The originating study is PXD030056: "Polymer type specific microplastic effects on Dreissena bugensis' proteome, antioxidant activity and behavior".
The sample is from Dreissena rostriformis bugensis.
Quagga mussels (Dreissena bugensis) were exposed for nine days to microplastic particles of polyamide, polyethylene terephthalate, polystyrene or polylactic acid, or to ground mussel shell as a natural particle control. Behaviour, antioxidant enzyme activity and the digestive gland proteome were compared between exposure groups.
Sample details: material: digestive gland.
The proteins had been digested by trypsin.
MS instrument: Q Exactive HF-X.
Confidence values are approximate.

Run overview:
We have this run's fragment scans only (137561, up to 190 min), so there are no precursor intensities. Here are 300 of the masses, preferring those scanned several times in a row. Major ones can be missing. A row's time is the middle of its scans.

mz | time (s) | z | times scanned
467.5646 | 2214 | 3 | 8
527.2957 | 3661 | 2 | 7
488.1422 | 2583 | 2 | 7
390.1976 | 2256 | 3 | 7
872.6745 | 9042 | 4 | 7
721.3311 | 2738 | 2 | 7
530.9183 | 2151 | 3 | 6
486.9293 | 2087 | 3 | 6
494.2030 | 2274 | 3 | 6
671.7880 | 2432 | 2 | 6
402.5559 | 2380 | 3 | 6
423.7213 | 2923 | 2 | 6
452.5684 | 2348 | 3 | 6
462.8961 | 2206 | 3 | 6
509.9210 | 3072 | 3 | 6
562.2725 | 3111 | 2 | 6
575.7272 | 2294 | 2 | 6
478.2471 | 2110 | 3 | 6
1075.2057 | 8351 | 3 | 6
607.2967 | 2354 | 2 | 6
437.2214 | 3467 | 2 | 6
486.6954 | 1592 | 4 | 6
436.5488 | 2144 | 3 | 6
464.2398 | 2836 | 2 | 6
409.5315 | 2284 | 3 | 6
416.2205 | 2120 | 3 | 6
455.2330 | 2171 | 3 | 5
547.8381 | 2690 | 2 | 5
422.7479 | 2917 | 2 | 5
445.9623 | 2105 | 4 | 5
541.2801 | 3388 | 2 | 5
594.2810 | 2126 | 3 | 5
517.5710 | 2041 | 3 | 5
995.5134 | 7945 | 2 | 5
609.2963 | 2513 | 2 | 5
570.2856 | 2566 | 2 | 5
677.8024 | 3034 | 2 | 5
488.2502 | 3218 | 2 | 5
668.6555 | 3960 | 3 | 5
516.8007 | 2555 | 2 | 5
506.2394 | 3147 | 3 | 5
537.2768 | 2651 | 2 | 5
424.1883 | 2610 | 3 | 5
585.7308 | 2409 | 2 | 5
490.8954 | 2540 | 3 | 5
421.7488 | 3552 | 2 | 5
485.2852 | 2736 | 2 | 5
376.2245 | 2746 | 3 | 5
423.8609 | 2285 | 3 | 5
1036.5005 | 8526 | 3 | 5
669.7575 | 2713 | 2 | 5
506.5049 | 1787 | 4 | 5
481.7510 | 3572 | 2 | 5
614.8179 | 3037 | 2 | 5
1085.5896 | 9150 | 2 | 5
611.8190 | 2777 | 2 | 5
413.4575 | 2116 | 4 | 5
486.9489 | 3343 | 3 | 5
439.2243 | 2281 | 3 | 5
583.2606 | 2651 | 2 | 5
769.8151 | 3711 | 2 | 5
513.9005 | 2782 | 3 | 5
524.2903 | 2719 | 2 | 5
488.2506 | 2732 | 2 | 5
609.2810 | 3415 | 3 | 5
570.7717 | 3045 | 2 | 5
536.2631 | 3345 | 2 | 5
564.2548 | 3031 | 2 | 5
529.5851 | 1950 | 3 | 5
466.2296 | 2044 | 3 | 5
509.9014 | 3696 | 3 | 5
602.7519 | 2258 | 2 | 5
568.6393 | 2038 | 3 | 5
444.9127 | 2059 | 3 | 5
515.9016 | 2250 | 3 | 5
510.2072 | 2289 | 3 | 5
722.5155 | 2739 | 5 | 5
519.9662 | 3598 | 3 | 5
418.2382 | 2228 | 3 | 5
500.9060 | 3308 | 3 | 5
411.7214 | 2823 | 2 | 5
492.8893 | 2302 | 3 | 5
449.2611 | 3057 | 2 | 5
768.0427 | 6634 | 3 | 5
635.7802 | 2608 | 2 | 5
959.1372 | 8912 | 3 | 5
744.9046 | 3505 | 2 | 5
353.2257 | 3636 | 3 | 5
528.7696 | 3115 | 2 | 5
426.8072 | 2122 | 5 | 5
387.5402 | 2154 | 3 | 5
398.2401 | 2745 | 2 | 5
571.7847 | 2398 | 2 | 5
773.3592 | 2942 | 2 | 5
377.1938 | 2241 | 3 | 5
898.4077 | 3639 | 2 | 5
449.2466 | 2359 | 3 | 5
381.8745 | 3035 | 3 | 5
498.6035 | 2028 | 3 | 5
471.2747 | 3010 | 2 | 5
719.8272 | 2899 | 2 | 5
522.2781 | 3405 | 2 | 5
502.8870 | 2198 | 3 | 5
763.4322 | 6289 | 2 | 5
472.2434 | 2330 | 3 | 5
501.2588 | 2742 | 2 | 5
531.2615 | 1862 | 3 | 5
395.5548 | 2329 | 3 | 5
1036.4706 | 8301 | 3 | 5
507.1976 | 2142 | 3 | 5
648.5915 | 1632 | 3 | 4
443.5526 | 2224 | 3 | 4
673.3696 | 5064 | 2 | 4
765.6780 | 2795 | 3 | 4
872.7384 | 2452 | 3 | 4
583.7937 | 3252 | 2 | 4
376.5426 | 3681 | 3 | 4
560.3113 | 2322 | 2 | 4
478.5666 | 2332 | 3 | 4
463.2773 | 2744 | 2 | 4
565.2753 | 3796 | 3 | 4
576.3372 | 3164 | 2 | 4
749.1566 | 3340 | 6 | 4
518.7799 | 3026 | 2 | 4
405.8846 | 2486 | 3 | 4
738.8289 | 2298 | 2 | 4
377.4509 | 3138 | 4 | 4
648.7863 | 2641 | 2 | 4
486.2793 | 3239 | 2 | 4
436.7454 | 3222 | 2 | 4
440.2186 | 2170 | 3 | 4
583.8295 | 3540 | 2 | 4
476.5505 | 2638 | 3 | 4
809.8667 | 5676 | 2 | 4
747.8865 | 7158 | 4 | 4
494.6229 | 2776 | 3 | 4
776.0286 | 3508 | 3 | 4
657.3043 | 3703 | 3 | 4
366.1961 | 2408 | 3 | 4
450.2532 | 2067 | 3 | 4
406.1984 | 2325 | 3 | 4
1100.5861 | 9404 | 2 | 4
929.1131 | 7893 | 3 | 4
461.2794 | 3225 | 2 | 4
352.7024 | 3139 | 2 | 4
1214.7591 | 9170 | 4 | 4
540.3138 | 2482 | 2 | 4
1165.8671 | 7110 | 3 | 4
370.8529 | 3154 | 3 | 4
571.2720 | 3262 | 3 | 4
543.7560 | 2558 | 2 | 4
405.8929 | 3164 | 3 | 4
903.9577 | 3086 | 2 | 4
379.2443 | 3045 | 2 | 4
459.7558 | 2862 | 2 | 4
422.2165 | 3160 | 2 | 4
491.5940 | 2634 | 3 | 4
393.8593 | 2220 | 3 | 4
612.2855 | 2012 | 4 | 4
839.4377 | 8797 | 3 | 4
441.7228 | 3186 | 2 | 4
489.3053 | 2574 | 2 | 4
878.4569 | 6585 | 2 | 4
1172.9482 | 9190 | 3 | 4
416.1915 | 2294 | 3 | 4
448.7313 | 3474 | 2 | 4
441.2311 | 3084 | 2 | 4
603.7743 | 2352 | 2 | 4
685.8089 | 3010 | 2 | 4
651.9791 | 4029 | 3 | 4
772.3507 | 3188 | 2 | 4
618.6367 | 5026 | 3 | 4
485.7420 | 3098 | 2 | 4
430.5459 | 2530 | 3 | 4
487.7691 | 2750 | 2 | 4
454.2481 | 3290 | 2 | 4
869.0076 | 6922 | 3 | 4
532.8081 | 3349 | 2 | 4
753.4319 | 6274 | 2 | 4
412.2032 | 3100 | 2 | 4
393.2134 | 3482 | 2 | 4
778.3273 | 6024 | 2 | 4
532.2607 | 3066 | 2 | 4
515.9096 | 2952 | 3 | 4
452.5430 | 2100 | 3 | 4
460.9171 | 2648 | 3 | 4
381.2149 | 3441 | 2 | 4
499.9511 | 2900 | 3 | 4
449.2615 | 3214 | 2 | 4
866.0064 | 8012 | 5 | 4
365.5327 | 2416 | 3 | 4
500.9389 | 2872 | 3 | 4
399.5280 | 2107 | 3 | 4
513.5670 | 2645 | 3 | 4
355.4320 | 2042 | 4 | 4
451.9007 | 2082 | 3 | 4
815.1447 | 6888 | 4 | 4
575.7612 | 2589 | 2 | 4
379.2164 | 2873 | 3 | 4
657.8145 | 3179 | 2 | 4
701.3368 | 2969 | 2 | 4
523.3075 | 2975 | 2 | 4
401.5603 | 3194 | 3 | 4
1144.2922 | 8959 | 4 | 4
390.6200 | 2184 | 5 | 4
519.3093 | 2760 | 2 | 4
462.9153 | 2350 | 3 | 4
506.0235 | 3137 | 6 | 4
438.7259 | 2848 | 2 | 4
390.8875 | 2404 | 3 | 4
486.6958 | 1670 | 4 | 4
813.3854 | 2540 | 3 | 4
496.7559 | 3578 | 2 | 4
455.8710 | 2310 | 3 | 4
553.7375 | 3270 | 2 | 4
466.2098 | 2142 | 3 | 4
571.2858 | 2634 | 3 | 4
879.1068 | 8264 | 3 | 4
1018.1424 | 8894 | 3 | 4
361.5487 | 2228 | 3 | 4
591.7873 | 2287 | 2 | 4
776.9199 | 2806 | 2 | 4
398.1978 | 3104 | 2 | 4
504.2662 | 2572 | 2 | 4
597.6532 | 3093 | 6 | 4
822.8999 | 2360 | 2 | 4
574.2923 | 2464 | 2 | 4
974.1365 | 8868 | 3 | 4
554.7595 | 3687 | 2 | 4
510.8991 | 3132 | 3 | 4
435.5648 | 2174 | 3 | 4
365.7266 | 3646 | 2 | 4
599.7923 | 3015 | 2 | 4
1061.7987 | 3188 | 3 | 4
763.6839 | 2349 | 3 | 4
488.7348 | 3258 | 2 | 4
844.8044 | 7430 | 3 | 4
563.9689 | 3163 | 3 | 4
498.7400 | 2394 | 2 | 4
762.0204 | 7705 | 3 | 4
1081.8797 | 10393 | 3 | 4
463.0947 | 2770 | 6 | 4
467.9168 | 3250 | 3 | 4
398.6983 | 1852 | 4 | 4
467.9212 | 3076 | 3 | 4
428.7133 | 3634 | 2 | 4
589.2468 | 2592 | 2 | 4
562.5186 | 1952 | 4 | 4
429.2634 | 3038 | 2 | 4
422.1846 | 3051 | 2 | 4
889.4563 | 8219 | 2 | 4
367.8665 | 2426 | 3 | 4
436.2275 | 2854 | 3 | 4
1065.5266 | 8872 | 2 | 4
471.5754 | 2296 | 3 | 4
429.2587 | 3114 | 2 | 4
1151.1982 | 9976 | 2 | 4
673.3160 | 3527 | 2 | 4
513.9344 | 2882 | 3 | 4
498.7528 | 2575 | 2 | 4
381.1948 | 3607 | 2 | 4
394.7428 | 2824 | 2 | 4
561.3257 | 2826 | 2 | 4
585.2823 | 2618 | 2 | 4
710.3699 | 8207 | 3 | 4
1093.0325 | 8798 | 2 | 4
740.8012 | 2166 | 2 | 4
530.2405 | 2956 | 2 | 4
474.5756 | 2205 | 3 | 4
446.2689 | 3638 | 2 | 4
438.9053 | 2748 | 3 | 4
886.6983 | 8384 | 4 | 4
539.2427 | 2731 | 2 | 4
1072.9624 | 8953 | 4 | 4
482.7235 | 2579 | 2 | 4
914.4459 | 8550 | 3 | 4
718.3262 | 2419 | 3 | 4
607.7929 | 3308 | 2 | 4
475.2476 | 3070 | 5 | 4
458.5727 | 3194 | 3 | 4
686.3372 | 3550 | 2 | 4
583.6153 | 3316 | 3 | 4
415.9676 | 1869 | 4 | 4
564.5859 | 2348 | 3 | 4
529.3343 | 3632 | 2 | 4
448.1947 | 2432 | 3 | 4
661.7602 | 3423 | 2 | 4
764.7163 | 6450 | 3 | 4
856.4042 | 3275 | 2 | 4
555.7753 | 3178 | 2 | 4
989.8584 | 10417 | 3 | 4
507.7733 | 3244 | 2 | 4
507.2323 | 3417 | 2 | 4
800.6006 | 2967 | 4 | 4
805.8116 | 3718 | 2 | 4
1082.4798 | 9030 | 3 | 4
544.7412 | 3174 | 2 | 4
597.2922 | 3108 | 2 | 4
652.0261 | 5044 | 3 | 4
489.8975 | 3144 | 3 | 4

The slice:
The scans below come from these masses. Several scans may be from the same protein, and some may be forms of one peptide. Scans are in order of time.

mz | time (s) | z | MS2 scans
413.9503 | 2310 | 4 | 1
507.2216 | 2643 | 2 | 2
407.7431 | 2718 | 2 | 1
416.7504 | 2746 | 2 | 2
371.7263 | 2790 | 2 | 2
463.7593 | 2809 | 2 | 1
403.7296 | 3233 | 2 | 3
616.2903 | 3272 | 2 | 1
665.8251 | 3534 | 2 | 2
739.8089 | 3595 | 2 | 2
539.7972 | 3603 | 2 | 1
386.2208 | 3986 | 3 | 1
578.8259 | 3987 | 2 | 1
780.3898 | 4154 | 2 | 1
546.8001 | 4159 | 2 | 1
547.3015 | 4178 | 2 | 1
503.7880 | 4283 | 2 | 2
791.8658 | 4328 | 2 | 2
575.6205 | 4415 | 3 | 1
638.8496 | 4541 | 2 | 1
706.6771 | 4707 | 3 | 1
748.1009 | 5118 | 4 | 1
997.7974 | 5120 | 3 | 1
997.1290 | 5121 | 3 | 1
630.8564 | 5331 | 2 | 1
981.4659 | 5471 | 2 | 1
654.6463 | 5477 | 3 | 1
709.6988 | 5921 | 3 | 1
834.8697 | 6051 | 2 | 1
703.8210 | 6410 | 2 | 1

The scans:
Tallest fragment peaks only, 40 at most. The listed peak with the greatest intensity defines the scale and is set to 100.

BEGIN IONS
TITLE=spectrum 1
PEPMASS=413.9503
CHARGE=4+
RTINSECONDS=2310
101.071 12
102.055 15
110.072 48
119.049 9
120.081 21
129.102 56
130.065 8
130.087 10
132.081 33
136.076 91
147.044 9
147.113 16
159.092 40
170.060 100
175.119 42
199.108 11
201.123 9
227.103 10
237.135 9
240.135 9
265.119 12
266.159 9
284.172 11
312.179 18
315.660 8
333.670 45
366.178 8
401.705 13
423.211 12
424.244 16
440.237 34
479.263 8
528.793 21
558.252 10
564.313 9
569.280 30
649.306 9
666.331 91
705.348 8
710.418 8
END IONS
Annotation:
175.12  y1 +R
312.18  y2 +H
440.24  y3 +Q
569.28  y4 +E
666.33  y5 +P
333.67  y5++
423.21  y3-NH3
649.31  y5-NH3
101.07  Q immonium
102.06  E immonium
110.07  H immonium
159.09  W immonium
Putative IDs:
1. WEKEGDQLPEQHR selected as M+1, probable, 90%
From: Basement membrane-specific heparan sulfate proteoglycan core protein (DPMN_129146, A0A9D4H579, Dreissena polymorpha)

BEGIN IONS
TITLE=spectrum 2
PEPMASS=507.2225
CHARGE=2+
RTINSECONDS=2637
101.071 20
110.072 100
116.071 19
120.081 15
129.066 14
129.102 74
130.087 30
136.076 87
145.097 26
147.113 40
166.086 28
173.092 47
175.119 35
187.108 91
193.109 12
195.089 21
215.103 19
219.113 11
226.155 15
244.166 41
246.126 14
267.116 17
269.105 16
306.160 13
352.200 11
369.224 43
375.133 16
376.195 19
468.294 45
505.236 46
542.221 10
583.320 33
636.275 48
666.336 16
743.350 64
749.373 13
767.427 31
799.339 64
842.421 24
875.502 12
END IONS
Annotation:
175.12  y1 +R
376.20  y3 +SN
505.24  y4 +E
636.28  y5 +M
799.34  y6 +Y
215.10  b2 +DV
187.11  a2
136.08  Y immonium
Putative IDs:
1. DVYMESNR, probable, 90%
From: Basement membrane-specific heparan sulfate proteoglycan core protein (DPMN_129146, A0A9D4H579, Dreissena polymorpha)
Likely interfering peptide: TAVC(cam)DVPPR/2 at m/z 507.75, with b2 173.09, y3 369.22, y4 468.29, y5 583.32, y6 743.35, y7 842.42

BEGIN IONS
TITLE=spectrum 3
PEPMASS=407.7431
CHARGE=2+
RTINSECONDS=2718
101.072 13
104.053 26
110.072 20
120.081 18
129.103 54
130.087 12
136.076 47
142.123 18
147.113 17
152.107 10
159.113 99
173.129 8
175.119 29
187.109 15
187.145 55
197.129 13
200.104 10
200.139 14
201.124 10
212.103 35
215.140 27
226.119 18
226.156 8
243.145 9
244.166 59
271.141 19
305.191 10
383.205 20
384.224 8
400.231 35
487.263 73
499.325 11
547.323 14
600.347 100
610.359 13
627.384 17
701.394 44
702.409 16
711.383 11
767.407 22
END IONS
Annotation:
175.12  y1 +R
400.23  y3 +PQ
487.26  y4 +S
600.35  y5 +I
701.39  y6 +T
215.14  b2 +LT
383.21  y3-NH3
197.13  b2-H2O
187.15  a2
101.07  Q immonium
Putative IDs:
1. LTISPQR, probable, 95%
From: Basement membrane-specific heparan sulfate proteoglycan core protein (DPMN_129146, A0A9D4H579, Dreissena polymorpha)

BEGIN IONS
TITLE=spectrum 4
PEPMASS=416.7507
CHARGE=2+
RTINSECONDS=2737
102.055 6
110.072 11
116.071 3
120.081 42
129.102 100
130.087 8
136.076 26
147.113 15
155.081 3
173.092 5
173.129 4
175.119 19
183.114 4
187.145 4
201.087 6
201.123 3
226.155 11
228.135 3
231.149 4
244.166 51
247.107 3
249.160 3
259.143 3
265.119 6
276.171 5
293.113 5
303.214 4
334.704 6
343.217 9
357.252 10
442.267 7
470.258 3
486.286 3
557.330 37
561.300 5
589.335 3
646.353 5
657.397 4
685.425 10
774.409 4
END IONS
Annotation:
147.11  y1 +K
244.17  y2 +P
357.25  y3 +L
557.33  y5 +AE
685.43  y6 +K
343.22  y6++
276.17  b2 +FK
589.34  b5 +AEL
129.10  y1-H2O
130.09  y1-NH3
226.16  y2-H2O
334.70  y6-NH3++
259.14  b2-NH3
173.09  internal AE-CO
201.09  internal AE
442.27  internal KAEL
102.06  E immonium
120.08  F immonium
Putative IDs:
1. FKAELPK, confident, 99%
From: glutathione transferase (DPMN_001257, A0A9D4MLD5, Dreissena polymorpha)

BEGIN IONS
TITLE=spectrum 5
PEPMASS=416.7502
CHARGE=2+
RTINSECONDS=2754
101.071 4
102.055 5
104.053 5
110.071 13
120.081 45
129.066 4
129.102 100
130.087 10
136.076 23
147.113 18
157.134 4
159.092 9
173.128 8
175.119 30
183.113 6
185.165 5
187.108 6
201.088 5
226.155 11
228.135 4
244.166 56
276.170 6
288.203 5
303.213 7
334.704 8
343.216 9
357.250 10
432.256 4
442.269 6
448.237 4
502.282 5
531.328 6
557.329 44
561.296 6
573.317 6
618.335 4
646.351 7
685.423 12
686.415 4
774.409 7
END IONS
The same precursor as scan 4 and at about the same time. Shared peaks include that scan's b2, y1, y2, y3, y5, y6 and y6++.
Annotation:
147.11  y1 +K
244.17  y2 +P
357.25  y3 +L
557.33  y5 +AE
685.42  y6 +K
343.22  y6++
276.17  b2 +FK
129.10  y1-H2O
130.09  y1-NH3
226.16  y2-H2O
334.70  y6-NH3++
201.09  internal AE
442.27  internal KAEL
102.06  E immonium
120.08  F immonium
Putative IDs:
1. FKAELPK, confident, 99%
From: glutathione transferase (DPMN_001257, A0A9D4MLD5, Dreissena polymorpha)

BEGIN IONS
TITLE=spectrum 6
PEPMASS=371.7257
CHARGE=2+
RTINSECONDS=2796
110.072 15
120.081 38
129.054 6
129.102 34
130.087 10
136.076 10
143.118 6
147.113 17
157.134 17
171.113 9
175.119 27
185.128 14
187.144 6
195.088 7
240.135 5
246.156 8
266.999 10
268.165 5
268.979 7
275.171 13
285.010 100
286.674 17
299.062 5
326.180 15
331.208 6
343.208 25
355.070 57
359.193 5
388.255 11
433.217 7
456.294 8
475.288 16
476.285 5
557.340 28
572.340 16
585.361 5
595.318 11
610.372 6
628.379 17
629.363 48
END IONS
Annotation:
147.11  y1 +K
275.17  y3 +GA
388.26  y4 +L
475.29  y5 +S
572.34  y6 +P
286.67  y6++
629.36  y7 +G
171.11  b2 +IG
268.17  b3 +P
129.10  y1-H2O
130.09  y1-NH3
143.12  a2
Putative IDs:
1. IGPSLGAK, probable, 90%
2. LGPIGTGK, unlikely, 5%
More than one sequence is compatible with the scan.
From: glutathione transferase (DPMN_001257, A0A9D4MLD5, Dreissena polymorpha)

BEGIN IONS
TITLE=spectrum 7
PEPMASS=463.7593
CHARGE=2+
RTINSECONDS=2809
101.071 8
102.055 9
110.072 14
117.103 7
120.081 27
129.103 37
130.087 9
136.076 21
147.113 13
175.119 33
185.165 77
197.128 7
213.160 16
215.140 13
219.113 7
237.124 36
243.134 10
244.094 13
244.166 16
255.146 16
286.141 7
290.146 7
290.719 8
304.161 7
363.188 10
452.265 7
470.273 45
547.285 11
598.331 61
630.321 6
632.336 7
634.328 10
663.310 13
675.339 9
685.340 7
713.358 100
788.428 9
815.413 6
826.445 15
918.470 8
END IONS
Annotation:
175.12  y1 +R
470.27  y4 +PTP
598.33  y6 +GA
713.36  y7 +D
826.45  y8 +L
213.16  b2 +VL
255.15  y2-NH3
452.27  y4-H2O
185.17  a2
244.09  internal DGA
286.14  internal LDG
Putative IDs:
1. VLDGAPTPR selected as M+1, confident, 99%
From: Basement membrane-specific heparan sulfate proteoglycan core protein (DPMN_129146, A0A9D4H579, Dreissena polymorpha)

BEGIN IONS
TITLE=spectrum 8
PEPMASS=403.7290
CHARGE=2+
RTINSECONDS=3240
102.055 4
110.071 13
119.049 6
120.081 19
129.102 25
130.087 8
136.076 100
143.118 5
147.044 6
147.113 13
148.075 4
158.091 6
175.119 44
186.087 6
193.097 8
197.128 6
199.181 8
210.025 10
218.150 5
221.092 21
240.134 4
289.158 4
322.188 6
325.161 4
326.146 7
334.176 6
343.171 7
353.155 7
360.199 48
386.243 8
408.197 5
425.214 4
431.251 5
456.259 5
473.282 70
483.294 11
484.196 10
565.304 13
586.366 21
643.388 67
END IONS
Annotation:
175.12  y1 +R
360.20  y3 +GQ
473.28  y4 +I
586.37  y5 +I
643.39  y6 +G
221.09  b2 +YG
334.18  b3 +I
158.09  y1-NH3
343.17  y3-NH3
456.26  y4-NH3
193.10  a2
186.09  internal GQ
136.08  Y immonium
Putative IDs:
1. YGIIGQR, confident, 99%
From: Basement membrane-specific heparan sulfate proteoglycan core protein (DPMN_129146, A0A9D4H579, Dreissena polymorpha)

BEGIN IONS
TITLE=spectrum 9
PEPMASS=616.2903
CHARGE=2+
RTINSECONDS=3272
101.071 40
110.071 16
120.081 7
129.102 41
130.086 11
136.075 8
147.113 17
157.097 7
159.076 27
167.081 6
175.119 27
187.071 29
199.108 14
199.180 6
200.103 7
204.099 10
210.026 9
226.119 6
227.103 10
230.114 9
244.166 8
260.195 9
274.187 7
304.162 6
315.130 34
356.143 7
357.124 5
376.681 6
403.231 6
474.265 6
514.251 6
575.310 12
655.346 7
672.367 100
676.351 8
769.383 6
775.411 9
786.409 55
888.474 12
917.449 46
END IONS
Annotation:
175.12  y1 +R
304.16  y2 +E
403.23  y3 +V
474.27  y4 +A
575.31  y5 +T
672.37  y6 +P
786.41  y7 +N
917.45  y8 +M
187.07  b2 +DA
315.13  b3 +Q
655.35  y6-NH3
769.38  y7-NH3
514.25  y9-H2O++
159.08  a2
199.11  internal PT
200.10  internal AQ
101.07  Q immonium
Putative IDs:
1. DAQMNPTAVER, confident, 99%
From: Basement membrane-specific heparan sulfate proteoglycan core protein (DPMN_129146, A0A9D4H579, Dreissena polymorpha)

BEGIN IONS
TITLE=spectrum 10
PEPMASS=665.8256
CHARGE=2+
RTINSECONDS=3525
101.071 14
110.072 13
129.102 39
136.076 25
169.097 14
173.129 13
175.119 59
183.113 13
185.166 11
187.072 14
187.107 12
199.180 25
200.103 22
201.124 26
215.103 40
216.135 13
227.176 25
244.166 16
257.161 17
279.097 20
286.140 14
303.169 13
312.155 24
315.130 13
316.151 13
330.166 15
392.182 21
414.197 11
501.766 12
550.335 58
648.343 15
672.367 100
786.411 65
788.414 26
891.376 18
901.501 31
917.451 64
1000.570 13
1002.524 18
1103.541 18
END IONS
Relative to scan 9, the neutral mass is about 99.07 Da heavier. Recurring here: scan 9's y1, y6, y7 and y8. Shifted by that mass: scan 9's b2 to 286.14 (b3 here), b3 to 414.20 (b4 here).
Annotation:
175.12  y1 +R
672.37  y6
786.41  y7 +N
917.45  y8 +M
215.10  b2 +VD
286.14  b3 +A
414.20  b4 +Q
187.11  a2
315.13  internal DAQ
101.07  Q immonium
Putative IDs:
1. VDAQMNPTAVER, confident, 99%
From: Basement membrane-specific heparan sulfate proteoglycan core protein (DPMN_129146, A0A9D4H579, Dreissena polymorpha)

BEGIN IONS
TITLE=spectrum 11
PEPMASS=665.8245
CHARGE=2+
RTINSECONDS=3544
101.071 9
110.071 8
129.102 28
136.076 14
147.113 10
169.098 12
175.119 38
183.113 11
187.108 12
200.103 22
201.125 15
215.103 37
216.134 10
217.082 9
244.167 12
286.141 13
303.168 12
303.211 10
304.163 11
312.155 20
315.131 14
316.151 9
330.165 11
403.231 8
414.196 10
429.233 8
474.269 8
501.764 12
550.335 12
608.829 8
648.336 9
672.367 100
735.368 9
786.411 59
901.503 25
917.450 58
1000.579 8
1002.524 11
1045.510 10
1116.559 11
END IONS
Same precursor as scan 10 and at about the same time. Recurring here: that scan's b2, b3, b4, y1, y6, y7 and y8.
Annotation:
175.12  y1 +R
304.16  y2 +E
403.23  y3 +V
474.27  y4 +A
672.37  y6 +PT
786.41  y7 +N
917.45  y8 +M
1045.51  y9 +Q
1116.56  y10 +A
215.10  b2 +VD
286.14  b3 +A
414.20  b4 +Q
187.11  a2
200.10  internal AQ
315.13  internal DAQ
101.07  Q immonium
Putative IDs:
1. VDAQMNPTAVER, confident, 99%
From: Basement membrane-specific heparan sulfate proteoglycan core protein (DPMN_129146, A0A9D4H579, Dreissena polymorpha)

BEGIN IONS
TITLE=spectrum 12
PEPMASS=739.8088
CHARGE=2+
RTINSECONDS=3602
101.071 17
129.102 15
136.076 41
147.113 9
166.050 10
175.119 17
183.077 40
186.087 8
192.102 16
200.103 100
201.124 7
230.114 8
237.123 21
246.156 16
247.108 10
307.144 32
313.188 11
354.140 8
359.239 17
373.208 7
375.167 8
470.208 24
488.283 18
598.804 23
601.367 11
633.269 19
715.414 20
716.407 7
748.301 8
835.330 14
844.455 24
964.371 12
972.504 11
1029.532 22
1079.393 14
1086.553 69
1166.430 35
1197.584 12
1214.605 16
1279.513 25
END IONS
Annotation:
147.11  y1 +K
307.14  y2 +C(cam)
470.21  y3 +Y
633.27  y4 +Y
748.30  y5 +D
835.33  y6 +S
964.37  y7 +E
1079.39  y8 +D
1166.43  y9 +S
1279.51  y10 +L
200.10  b2 +AQ
313.19  b3 +L
129.10  y1-H2O
183.08  b2-NH3
201.12  internal LS
101.07  Q immonium
136.08  Y immonium
Putative IDs:
1. AQLSDESDYYC(cam)K, confident, 99%
From: Basement membrane-specific heparan sulfate proteoglycan core protein (DPMN_129146, A0A9D4H579, Dreissena polymorpha)

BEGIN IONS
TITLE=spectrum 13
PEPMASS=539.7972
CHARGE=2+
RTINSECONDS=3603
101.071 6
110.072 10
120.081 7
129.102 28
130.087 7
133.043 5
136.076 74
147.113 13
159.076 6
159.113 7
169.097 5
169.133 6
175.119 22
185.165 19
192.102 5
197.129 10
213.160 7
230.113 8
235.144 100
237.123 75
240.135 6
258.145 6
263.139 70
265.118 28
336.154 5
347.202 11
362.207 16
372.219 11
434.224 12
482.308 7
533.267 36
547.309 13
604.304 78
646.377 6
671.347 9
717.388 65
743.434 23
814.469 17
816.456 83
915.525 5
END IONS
Annotation:
175.12  y1 +R
347.20  y3 +TA
533.27  y5 +GE
604.30  y6 +A
717.39  y7 +I
816.46  y8 +V
915.53  y9 +V
263.14  b2 +YV
362.21  b3 +V
235.14  a2
185.17  internal VI-CO
213.16  internal VI
136.08  Y immonium
Putative IDs:
1. YVVIAGETAR, confident, 99%
From: Basement membrane-specific heparan sulfate proteoglycan core protein (DPMN_129146, A0A9D4H579, Dreissena polymorpha)

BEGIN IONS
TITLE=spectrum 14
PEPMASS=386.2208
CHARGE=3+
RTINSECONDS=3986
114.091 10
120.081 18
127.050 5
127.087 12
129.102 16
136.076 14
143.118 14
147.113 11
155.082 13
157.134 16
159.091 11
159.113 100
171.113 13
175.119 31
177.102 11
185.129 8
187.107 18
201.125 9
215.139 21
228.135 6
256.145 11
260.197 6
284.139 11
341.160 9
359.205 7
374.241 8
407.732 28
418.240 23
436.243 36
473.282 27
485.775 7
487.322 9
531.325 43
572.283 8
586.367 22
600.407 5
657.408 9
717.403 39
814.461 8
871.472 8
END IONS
Annotation:
175.12  y1 +R
531.33  y4 +VKD(me)
717.40  y5 +W
359.21  y5++
814.46  y6 +P
407.73  y6++
871.47  y7 +G
436.24  y7++
485.78  y8++ +V
187.11  b2 +SV
418.24  b8-H2O++
159.11  a2
127.09  internal GP-CO
155.08  internal GP
256.15  internal PW-CO
284.14  internal PW
341.16  internal GPW
159.09  W immonium
Putative IDs:
1. SVVGPWVKD(me)R, possible, 60%
2. SVVGPWVK(me)DR, unlikely, 15%
3. something else, unlikely, 25%
Too few site-determining ions to place the modification firmly.
From: Histidine ammonia-lyase (DPMN_004066, A0A9D4RT81, Dreissena polymorpha), if the peptide is right

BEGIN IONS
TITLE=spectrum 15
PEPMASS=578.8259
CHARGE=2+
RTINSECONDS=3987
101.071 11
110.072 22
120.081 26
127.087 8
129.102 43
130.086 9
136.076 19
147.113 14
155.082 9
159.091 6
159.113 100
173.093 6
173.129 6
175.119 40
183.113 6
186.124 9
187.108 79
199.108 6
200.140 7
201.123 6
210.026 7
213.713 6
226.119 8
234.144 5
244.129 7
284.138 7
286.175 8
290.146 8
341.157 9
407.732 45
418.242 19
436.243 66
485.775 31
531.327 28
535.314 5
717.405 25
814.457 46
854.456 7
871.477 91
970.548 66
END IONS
Annotation:
175.12  y1 +R
290.15  y2 +D
531.33  y4 +VK(me)
717.41  y5 +W
814.46  y6 +P
407.73  y6++
871.48  y7 +G
436.24  y7++
970.55  y8 +V
485.78  y8++
535.31  y9++ +V
187.11  b2 +SV
286.18  b3 +V
854.46  y7-NH3
159.11  a2
127.09  internal GP-CO
155.08  internal GP
284.14  internal PW
159.09  W immonium
Putative IDs:
1. SVVGPWVK(me)DR, unlikely, 35%
2. SVVGPWVKD(me)R, unlikely, 15%
3. something else, possible, 50%
Too few site-determining ions to place the modification firmly.
From: Histidine ammonia-lyase (DPMN_004066, A0A9D4RT81, Dreissena polymorpha), if the peptide is right

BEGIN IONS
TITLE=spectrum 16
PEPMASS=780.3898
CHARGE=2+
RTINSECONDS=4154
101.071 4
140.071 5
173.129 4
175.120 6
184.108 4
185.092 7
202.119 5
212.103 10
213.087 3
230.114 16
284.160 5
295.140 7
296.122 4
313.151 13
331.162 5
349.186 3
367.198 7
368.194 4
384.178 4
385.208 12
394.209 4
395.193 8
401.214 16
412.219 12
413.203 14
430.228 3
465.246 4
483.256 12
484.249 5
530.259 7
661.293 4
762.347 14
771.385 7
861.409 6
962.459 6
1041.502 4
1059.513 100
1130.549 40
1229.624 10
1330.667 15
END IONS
Annotation: -
Putative IDs: no confident match

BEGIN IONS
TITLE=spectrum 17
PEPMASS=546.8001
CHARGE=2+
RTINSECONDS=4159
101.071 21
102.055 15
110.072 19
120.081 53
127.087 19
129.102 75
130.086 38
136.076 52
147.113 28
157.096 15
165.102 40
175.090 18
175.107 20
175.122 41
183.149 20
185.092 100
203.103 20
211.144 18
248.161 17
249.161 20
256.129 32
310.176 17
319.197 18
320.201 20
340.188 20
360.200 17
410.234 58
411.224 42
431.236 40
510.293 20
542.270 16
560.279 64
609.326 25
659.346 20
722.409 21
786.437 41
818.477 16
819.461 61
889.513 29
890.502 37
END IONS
Annotation:
147.11  y1 +K
310.18  y2 +Y
609.33  y5 +EAV
722.41  y6 +L
819.46  y7 +P
410.23  y7++
890.50  y8 +A
203.10  b2 +TT
129.10  y1-H2O
130.09  y1-NH3
185.09  b2-H2O
256.13  b3-H2O
175.11  a2
183.15  internal PL-CO
211.14  internal PL
340.19  internal PLE
411.22  internal APLE
510.29  internal PLEAV
102.06  E immonium
136.08  Y immonium
Putative IDs:
1. TTAPLEAVYK, confident, 99%
From: Histidine ammonia-lyase (DPMN_004066, A0A9D4RT81, Dreissena polymorpha)

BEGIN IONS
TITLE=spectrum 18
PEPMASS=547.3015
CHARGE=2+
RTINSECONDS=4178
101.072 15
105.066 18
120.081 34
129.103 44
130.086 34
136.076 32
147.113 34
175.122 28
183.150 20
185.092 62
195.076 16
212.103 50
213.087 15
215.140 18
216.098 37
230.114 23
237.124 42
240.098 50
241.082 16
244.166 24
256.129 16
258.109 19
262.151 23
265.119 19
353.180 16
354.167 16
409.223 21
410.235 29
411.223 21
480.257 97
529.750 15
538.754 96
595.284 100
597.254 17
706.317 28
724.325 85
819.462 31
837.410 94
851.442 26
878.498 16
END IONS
Annotation:
147.11  y1 +K
819.46  y7
410.24  y7++
129.10  y1-H2O
130.09  y1-NH3
185.09  b2-H2O
256.13  b3-H2O
353.18  b4-H2O
136.08  Y immonium
Putative IDs:
1. TTAPLEAVYK selected as M+1, possible, 60%
2. something else, possible, 40%
From: Histidine ammonia-lyase (DPMN_004066, A0A9D4RT81, Dreissena polymorpha), if the peptide is right

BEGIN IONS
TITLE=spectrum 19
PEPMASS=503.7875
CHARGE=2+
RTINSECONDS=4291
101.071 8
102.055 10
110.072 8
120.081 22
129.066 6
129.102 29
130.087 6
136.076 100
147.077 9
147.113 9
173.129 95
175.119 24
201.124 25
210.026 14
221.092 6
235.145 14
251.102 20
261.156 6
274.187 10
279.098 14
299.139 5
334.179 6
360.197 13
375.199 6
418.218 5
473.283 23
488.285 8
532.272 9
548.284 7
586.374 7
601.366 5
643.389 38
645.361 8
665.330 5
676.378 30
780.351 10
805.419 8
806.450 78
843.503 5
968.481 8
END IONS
Relative to scan 8, this peptide measures about 200.12 Da heavier. The peaks in common include that scan's y1, y3, y4 and y6.
Annotation:
175.12  y1 +R
360.20  y3 +GQ
473.28  y4 +I
643.39  y6 +GI
806.45  y7 +Y
201.12  b2 +TV
173.13  a2
221.09  internal YG
334.18  internal YGI
101.07  Q immonium
136.08  Y immonium
Putative IDs:
1. TVYGIIGQR, confident, 99%
From: Basement membrane-specific heparan sulfate proteoglycan core protein (DPMN_129146, A0A9D4H579, Dreissena polymorpha)

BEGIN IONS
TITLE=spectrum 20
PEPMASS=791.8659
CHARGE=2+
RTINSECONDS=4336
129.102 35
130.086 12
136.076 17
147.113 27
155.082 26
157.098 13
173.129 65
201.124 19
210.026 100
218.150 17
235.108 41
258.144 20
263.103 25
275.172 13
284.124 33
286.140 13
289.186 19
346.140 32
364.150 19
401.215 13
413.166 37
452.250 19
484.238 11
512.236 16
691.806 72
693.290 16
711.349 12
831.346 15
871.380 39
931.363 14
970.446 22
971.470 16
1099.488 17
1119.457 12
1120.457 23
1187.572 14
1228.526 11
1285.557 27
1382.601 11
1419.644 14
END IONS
Annotation: -
Putative IDs: unknown

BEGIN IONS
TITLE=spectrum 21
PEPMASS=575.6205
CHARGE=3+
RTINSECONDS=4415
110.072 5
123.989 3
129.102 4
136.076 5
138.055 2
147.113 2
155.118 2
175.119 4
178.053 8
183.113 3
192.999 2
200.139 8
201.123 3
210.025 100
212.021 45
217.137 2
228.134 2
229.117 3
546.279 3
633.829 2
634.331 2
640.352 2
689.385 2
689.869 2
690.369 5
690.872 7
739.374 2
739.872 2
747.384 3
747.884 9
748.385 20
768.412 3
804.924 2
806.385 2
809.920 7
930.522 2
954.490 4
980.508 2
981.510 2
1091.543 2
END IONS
Annotation:
175.12  y1 +R
640.35  y5
768.41  y6 +Q
954.49  y7 +W
1091.54  y8 +H
546.28  y8++
806.39  y12++
229.12  b2 +ID
739.87  y11-H2O++
201.12  a2
110.07  H immonium
136.08  Y immonium
Putative IDs:
1. IDEYLHWQHLNTR, probable, 90%
From: glutathione transferase (DPMN_001257, A0A9D4MLD5, Dreissena polymorpha)

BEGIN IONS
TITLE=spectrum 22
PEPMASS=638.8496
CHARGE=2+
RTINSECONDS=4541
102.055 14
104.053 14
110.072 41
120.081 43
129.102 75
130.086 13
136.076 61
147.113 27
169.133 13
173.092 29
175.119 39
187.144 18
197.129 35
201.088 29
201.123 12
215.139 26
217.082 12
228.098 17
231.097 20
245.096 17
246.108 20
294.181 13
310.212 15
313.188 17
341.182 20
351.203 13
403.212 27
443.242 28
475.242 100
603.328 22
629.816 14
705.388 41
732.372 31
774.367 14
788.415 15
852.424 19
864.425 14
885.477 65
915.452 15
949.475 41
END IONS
Annotation:
175.12  y1 +R
705.39  y7
852.42  y8 +M(ox)
949.48  y9 +P
475.24  y9++
215.14  b2 +IT
885.48  y9-CH4SO
443.24  y9-CH4SO++
197.13  b2-H2O
310.21  b3-H2O
187.14  a2
104.05  M immonium
Putative IDs:
1. ITIPM(ox)GTTGTLR, probable, 90%
From: Basement membrane-specific heparan sulfate proteoglycan core protein (DPMN_129146, A0A9D4H579, Dreissena polymorpha)

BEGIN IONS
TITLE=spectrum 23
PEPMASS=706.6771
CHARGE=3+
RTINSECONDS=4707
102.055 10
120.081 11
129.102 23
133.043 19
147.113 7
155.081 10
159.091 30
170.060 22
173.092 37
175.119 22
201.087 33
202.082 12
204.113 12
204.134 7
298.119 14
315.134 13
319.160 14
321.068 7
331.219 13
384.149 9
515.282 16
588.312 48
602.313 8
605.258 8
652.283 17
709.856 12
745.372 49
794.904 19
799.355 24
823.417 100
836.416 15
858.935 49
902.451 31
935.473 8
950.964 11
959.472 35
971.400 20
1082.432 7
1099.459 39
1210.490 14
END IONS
Annotation:
175.12  y1 +R
331.22  y2 +R
588.31  y9++
709.86  y11++ +QD
745.37  y12++ +A
794.90  y13++ +V
823.42  y14++ +G
858.94  y15++ +A
902.45  y16++ +S
959.47  y17++ +N
201.09  b2 +AE
950.96  y17-NH3++
384.15  b4-H2O
173.09  a2
202.08  internal NS
102.06  E immonium
159.09  W immonium
Putative IDs:
1. AENSAGVAQDWTTVEVERR, confident, 99%
From: Basement membrane-specific heparan sulfate proteoglycan core protein (DPMN_129146, A0A9D4H579, Dreissena polymorpha)
Likely interfering peptide: WQQGDFGYC(cam)PR/2 at m/z 707.30, with y5 652.28, y6 799.36, y8 971.40, y9 1099.46

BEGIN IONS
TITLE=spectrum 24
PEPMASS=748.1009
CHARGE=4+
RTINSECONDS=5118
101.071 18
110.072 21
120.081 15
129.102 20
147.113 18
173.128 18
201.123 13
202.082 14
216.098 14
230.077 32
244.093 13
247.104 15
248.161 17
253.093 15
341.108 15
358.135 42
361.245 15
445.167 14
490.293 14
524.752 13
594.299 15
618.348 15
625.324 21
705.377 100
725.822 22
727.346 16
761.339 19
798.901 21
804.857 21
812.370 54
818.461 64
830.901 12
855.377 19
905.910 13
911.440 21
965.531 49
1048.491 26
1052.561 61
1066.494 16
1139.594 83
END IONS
Annotation:
594.30  y6
812.37  y8 +SM
911.44  y9 +V
1048.49  y10 +H
524.75  y10++
725.82  y14++
761.34  y15++ +A
804.86  y16++ +S
855.38  y17++ +T
905.91  y18++ +T
1066.49  b10
216.10  internal SAG
110.07  H immonium
120.08  F immonium
Putative IDs:
1. VLC(cam)HPASVDSLTTSAGTEDHVSMGGFSAR, probable, 90%
From: Histidine ammonia-lyase (DPMN_004066, A0A9D4RT81, Dreissena polymorpha)
Likely interfering peptide: NDQSSFISQELTK/2 at m/z 748.86, with y1 147.11, b2 230.08, y2 248.16, b3 358.14, y3 361.25, b4 445.17, y5 618.35, y6 705.38, y7 818.46, y8 965.53, y9 1052.56, y10 1139.59

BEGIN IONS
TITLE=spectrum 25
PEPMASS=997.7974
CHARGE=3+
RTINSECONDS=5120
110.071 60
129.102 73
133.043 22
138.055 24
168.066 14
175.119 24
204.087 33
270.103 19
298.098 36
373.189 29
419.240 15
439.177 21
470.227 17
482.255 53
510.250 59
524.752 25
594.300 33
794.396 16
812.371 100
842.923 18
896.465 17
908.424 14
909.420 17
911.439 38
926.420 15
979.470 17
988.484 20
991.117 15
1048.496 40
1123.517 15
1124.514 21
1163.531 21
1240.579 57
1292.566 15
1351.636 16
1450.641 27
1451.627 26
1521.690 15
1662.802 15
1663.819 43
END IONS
Annotation:
175.12  y1 +R
594.30  y6
812.37  y8 +SM
911.44  y9 +V
1048.50  y10 +H
524.75  y10++
1163.53  y11 +D
1292.57  y12 +E
1450.64  y14 +GT
1521.69  y15 +A
1240.58  y25++
926.42  y27+++ +C(cam)H
373.19  b3 +VLC(cam)
510.25  b4 +H
979.47  b9
482.26  a4
991.12  precursor-H2O+++
270.10  internal C(cam)H-CO
298.10  internal C(cam)H
470.23  internal PASVD
110.07  H immonium
133.04  C(cam) immonium
Putative IDs:
1. VLC(cam)HPASVDSLTTSAGTEDHVSMGGFSAR selected as M+2, probable, 90%
From: Histidine ammonia-lyase (DPMN_004066, A0A9D4RT81, Dreissena polymorpha)

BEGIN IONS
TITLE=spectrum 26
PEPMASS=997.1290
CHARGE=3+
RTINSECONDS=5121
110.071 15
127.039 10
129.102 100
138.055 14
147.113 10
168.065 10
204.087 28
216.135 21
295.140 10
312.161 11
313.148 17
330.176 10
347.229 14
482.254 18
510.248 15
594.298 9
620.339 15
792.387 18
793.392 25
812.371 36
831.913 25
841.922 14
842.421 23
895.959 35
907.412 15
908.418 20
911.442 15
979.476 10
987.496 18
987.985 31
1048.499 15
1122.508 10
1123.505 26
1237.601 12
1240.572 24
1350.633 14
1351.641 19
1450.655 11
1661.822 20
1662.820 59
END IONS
The same neutral mass as scan 24, in a different charge state and at about the same time. The peaks in common include that scan's y6, y8, y9 and y10.
Annotation:
594.30  y6
812.37  y8 +SM
911.44  y9 +V
1048.50  y10 +H
1450.66  y14
1240.57  y25++
510.25  b4
979.48  b9
482.25  a4
110.07  H immonium
Putative IDs:
1. VLC(cam)HPASVDSLTTSAGTEDHVSMGGFSAR, probable, 90%
From: Histidine ammonia-lyase (DPMN_004066, A0A9D4RT81, Dreissena polymorpha)

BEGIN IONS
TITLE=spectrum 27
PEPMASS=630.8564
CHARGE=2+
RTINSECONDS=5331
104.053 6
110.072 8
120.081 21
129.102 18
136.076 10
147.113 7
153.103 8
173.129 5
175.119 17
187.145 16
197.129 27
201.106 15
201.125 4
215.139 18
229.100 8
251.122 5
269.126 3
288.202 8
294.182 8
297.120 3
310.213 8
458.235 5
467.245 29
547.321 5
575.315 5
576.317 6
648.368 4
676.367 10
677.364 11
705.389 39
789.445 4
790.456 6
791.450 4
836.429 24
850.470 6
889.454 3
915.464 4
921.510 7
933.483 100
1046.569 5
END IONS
Relative to scan 22, this peptide measures about 15.99 Da lighter. Shared peaks include scan 22's b2, y1 and y7. Moved by the same mass, divided by the ion's charge: that scan's y8 to 836.43, y9 to 933.48, y9++ to 467.25.
Annotation:
175.12  y1 +R
288.20  y2 +L
547.32  y5 +TGT
648.37  y6 +T
705.39  y7 +G
836.43  y8 +M
933.48  y9 +P
467.25  y9++
1046.57  y10 +I
215.14  b2 +IT
915.46  y9-H2O
458.24  y9-H2O++
197.13  b2-H2O
310.21  b3-H2O
187.15  a2
201.11  internal PM-CO
229.10  internal PM
104.05  M immonium
Putative IDs:
1. ITIPMGTTGTLR, probable, 90%
From: Basement membrane-specific heparan sulfate proteoglycan core protein (DPMN_129146, A0A9D4H579, Dreissena polymorpha)

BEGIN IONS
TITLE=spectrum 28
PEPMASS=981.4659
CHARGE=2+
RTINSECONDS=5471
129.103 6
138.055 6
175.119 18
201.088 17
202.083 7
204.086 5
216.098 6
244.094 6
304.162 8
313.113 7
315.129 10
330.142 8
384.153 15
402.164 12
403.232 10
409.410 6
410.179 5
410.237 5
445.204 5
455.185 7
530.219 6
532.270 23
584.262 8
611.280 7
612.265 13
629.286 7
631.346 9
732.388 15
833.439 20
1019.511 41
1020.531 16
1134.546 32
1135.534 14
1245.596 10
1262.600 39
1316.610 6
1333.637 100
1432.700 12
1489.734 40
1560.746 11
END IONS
Annotation:
175.12  y1 +R
304.16  y2 +E
403.23  y3 +V
532.27  y4 +E
631.35  y5 +V
732.39  y6 +T
833.44  y7 +T
1019.51  y8 +W
1134.55  y9 +D
1262.60  y10 +Q
1333.64  y11 +A
1432.70  y12 +V
1489.73  y13 +G
1560.75  y14 +A
201.09  b2 +AE
315.13  b3 +N
402.16  b4 +S
530.22  b6 +AG
629.29  b7 +V
1245.60  y10-NH3
1316.61  y11-NH3
384.15  b4-H2O
455.19  b5-H2O
611.28  b7-H2O
612.27  b7-NH3
202.08  internal NS
216.10  internal SAG
244.09  internal EN
330.14  internal NSAG
Putative IDs:
1. AENSAGVAQDWTTVEVER, confident, 99%
From: Basement membrane-specific heparan sulfate proteoglycan core protein (DPMN_129146, A0A9D4H579, Dreissena polymorpha)

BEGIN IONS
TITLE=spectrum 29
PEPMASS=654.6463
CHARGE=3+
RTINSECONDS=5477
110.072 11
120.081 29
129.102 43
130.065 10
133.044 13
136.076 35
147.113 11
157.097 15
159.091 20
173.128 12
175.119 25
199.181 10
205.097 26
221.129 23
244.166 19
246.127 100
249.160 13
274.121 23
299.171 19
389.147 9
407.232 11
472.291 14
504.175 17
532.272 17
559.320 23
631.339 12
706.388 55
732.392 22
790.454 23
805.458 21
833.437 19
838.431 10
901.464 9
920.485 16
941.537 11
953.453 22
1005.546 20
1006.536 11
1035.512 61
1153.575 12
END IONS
Same neutral mass as scan 28, at another charge and at about the same time. Recurring here: scan 28's y1, y4, y5, y6 and y7.
Annotation:
175.12  y1 +R
532.27  y4 +EVE
631.34  y5 +V
732.39  y6 +T
833.44  y7 +T
159.09  W immonium
Putative IDs:
1. AENSAGVAQDWTTVEVER, probable, 90%
From: Basement membrane-specific heparan sulfate proteoglycan core protein (DPMN_129146, A0A9D4H579, Dreissena polymorpha)

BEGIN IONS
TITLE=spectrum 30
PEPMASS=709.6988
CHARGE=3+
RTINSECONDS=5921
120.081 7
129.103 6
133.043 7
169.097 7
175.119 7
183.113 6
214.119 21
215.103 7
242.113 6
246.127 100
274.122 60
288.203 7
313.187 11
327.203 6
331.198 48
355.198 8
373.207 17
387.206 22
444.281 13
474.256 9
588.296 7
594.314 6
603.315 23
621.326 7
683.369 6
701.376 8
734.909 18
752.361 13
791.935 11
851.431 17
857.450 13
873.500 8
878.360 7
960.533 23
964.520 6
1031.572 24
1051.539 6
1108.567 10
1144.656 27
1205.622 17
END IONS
Annotation:
175.12  y1 +R
288.20  y2 +I
734.91  y13++
791.94  y14++ +N
857.45  y15++ +M
215.10  b2 +VD
Putative IDs:
1. VDAQMNPTAVERDGILEIR, probable, 90%
From: Basement membrane-specific heparan sulfate proteoglycan core protein (DPMN_129146, A0A9D4H579, Dreissena polymorpha)
Likely interfering peptide: C(cam)ILASSASALLPSK/2 at m/z 709.39, with b2 274.12, y3 331.20, b3 387.21, y4 444.28, y9 873.50, y10 960.53, y11 1031.57, y12 1144.66

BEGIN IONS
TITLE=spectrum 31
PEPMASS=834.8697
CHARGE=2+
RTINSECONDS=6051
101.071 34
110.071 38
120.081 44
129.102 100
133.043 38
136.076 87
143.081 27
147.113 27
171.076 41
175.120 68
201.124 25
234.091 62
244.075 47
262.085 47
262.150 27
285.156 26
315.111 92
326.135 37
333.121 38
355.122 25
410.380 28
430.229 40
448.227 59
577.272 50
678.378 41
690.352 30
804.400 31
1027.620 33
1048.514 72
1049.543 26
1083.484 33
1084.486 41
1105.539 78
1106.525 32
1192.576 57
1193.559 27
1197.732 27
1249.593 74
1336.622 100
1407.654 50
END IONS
Annotation:
175.12  y1 +R
262.15  y2 +S
448.23  y3 +W
577.27  y4 +E
690.35  y5 +I
804.40  y6 +N
1048.51  y8 +PF
1105.54  y9 +G
1192.58  y10 +S
1249.59  y11 +G
1336.62  y12 +S
1407.65  y13 +A
262.09  b2 +C(cam)T
333.12  b3 +A
244.08  b2-H2O
315.11  b3-H2O
133.04  a1
234.09  a2
120.08  F immonium
Putative IDs:
1. C(cam)TASGSGPFNIEWSR, probable, 90%
From: Basement membrane-specific heparan sulfate proteoglycan core protein (DPMN_129146, A0A9D4H579, Dreissena polymorpha)

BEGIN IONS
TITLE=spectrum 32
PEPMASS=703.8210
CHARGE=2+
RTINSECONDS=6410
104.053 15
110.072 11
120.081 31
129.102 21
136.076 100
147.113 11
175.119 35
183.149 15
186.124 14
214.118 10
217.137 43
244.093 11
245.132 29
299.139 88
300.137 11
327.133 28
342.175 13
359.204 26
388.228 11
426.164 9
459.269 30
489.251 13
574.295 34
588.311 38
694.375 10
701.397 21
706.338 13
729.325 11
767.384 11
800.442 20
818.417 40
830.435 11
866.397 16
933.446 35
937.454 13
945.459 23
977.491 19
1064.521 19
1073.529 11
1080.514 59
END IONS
Annotation:
175.12  y1 +R
359.20  y3 +PS
574.30  y5 +SQ
818.42  y7 +LM
933.45  y8 +D
1080.51  y9 +F
327.13  b2 +YY
342.18  y3-NH3
299.14  a2
217.14  internal LM-CO
245.13  internal LM
426.16  internal YFD
104.05  M immonium
120.08  F immonium
136.08  Y immonium
Putative IDs:
1. YYFDLMSQPSR, confident, 99%
From: glutathione transferase (DPMN_001257, A0A9D4MLD5, Dreissena polymorpha)
Likely interfering peptide: KTMYNVEAVQDELEAAAAR/3 at m/z 703.68, with y4 388.23, y5 459.27, y6 588.31, y7 701.40, y8 830.44, y9 945.46, y10 1073.53

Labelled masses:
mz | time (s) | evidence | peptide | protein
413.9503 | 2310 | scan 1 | WEKEGDQLPEQHR selected as M+1 | Basement membrane-specific heparan sulfate proteoglycan core protein (A0A9D4H579)
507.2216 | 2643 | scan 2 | DVYMESNR | Basement membrane-specific heparan sulfate proteoglycan core protein (A0A9D4H579)
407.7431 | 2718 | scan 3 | LTISPQR | Basement membrane-specific heparan sulfate proteoglycan core protein (A0A9D4H579)
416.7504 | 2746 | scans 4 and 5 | FKAELPK | glutathione transferase (A0A9D4MLD5)
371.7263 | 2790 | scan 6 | IGPSLGAK | glutathione transferase (A0A9D4MLD5)
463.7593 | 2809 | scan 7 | VLDGAPTPR selected as M+1 | Basement membrane-specific heparan sulfate proteoglycan core protein (A0A9D4H579)
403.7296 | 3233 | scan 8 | YGIIGQR | Basement membrane-specific heparan sulfate proteoglycan core protein (A0A9D4H579)
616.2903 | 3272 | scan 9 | DAQMNPTAVER | Basement membrane-specific heparan sulfate proteoglycan core protein (A0A9D4H579)
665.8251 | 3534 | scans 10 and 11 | VDAQMNPTAVER | Basement membrane-specific heparan sulfate proteoglycan core protein (A0A9D4H579)
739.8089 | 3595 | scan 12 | AQLSDESDYYC(cam)K | Basement membrane-specific heparan sulfate proteoglycan core protein (A0A9D4H579)
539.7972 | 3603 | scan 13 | YVVIAGETAR | Basement membrane-specific heparan sulfate proteoglycan core protein (A0A9D4H579)
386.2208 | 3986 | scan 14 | SVVGPWVKD(me)R (uncertain) | Histidine ammonia-lyase (A0A9D4RT81), if the peptide is right
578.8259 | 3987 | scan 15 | SVVGPWVK(me)DR (only a guess) | Histidine ammonia-lyase (A0A9D4RT81), if the peptide is right
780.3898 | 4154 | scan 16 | unknown | -
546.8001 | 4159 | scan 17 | TTAPLEAVYK | Histidine ammonia-lyase (A0A9D4RT81)
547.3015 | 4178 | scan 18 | TTAPLEAVYK selected as M+1 (uncertain) | Histidine ammonia-lyase (A0A9D4RT81), if the peptide is right
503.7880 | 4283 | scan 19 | TVYGIIGQR | Basement membrane-specific heparan sulfate proteoglycan core protein (A0A9D4H579)
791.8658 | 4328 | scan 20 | unknown | -
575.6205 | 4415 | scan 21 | IDEYLHWQHLNTR | glutathione transferase (A0A9D4MLD5)
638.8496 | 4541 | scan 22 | ITIPM(ox)GTTGTLR | Basement membrane-specific heparan sulfate proteoglycan core protein (A0A9D4H579)
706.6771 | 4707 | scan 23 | AENSAGVAQDWTTVEVERR | Basement membrane-specific heparan sulfate proteoglycan core protein (A0A9D4H579)
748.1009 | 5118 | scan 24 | VLC(cam)HPASVDSLTTSAGTEDHVSMGGFSAR | Histidine ammonia-lyase (A0A9D4RT81)
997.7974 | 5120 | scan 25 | VLC(cam)HPASVDSLTTSAGTEDHVSMGGFSAR selected as M+2 | Histidine ammonia-lyase (A0A9D4RT81)
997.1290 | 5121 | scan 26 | VLC(cam)HPASVDSLTTSAGTEDHVSMGGFSAR | Histidine ammonia-lyase (A0A9D4RT81)
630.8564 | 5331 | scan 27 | ITIPMGTTGTLR | Basement membrane-specific heparan sulfate proteoglycan core protein (A0A9D4H579)
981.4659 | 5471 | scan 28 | AENSAGVAQDWTTVEVER | Basement membrane-specific heparan sulfate proteoglycan core protein (A0A9D4H579)
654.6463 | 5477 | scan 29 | AENSAGVAQDWTTVEVER | Basement membrane-specific heparan sulfate proteoglycan core protein (A0A9D4H579)
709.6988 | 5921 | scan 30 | VDAQMNPTAVERDGILEIR | Basement membrane-specific heparan sulfate proteoglycan core protein (A0A9D4H579)
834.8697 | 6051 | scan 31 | C(cam)TASGSGPFNIEWSR | Basement membrane-specific heparan sulfate proteoglycan core protein (A0A9D4H579)
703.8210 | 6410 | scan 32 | YYFDLMSQPSR | glutathione transferase (A0A9D4MLD5)

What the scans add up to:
- Scans 1, 2, 3, 7, 8, 9, 10, 11, 12, 13, 19, 22, 23, 27, 28, 29, 30 and 31: 15 peptides of Basement membrane-specific heparan sulfate proteoglycan core protein (DPMN_129146, A0A9D4H579, Dreissena polymorpha). These scans cover residues 121-132, 165-174, 259-270, 318-336, 363-371, 439-447, 621-627, 640-673, 714-721 and 739-751 of its 1672 residues.
- Scans 4, 5, 6, 21 and 32: 4 peptides of glutathione transferase (DPMN_001257, A0A9D4MLD5, Dreissena polymorpha). These scans cover residues 5-15, 96-108, 137-143 and 225-232 of its 233 residues.
- Scans 17, 24, 25 and 26: 2 peptides of Histidine ammonia-lyase (DPMN_004066, A0A9D4RT81, Dreissena polymorpha). These scans cover residues 511-539 and 571-580 of its 659 residues. Scans 14, 15 and 18 may belong here too.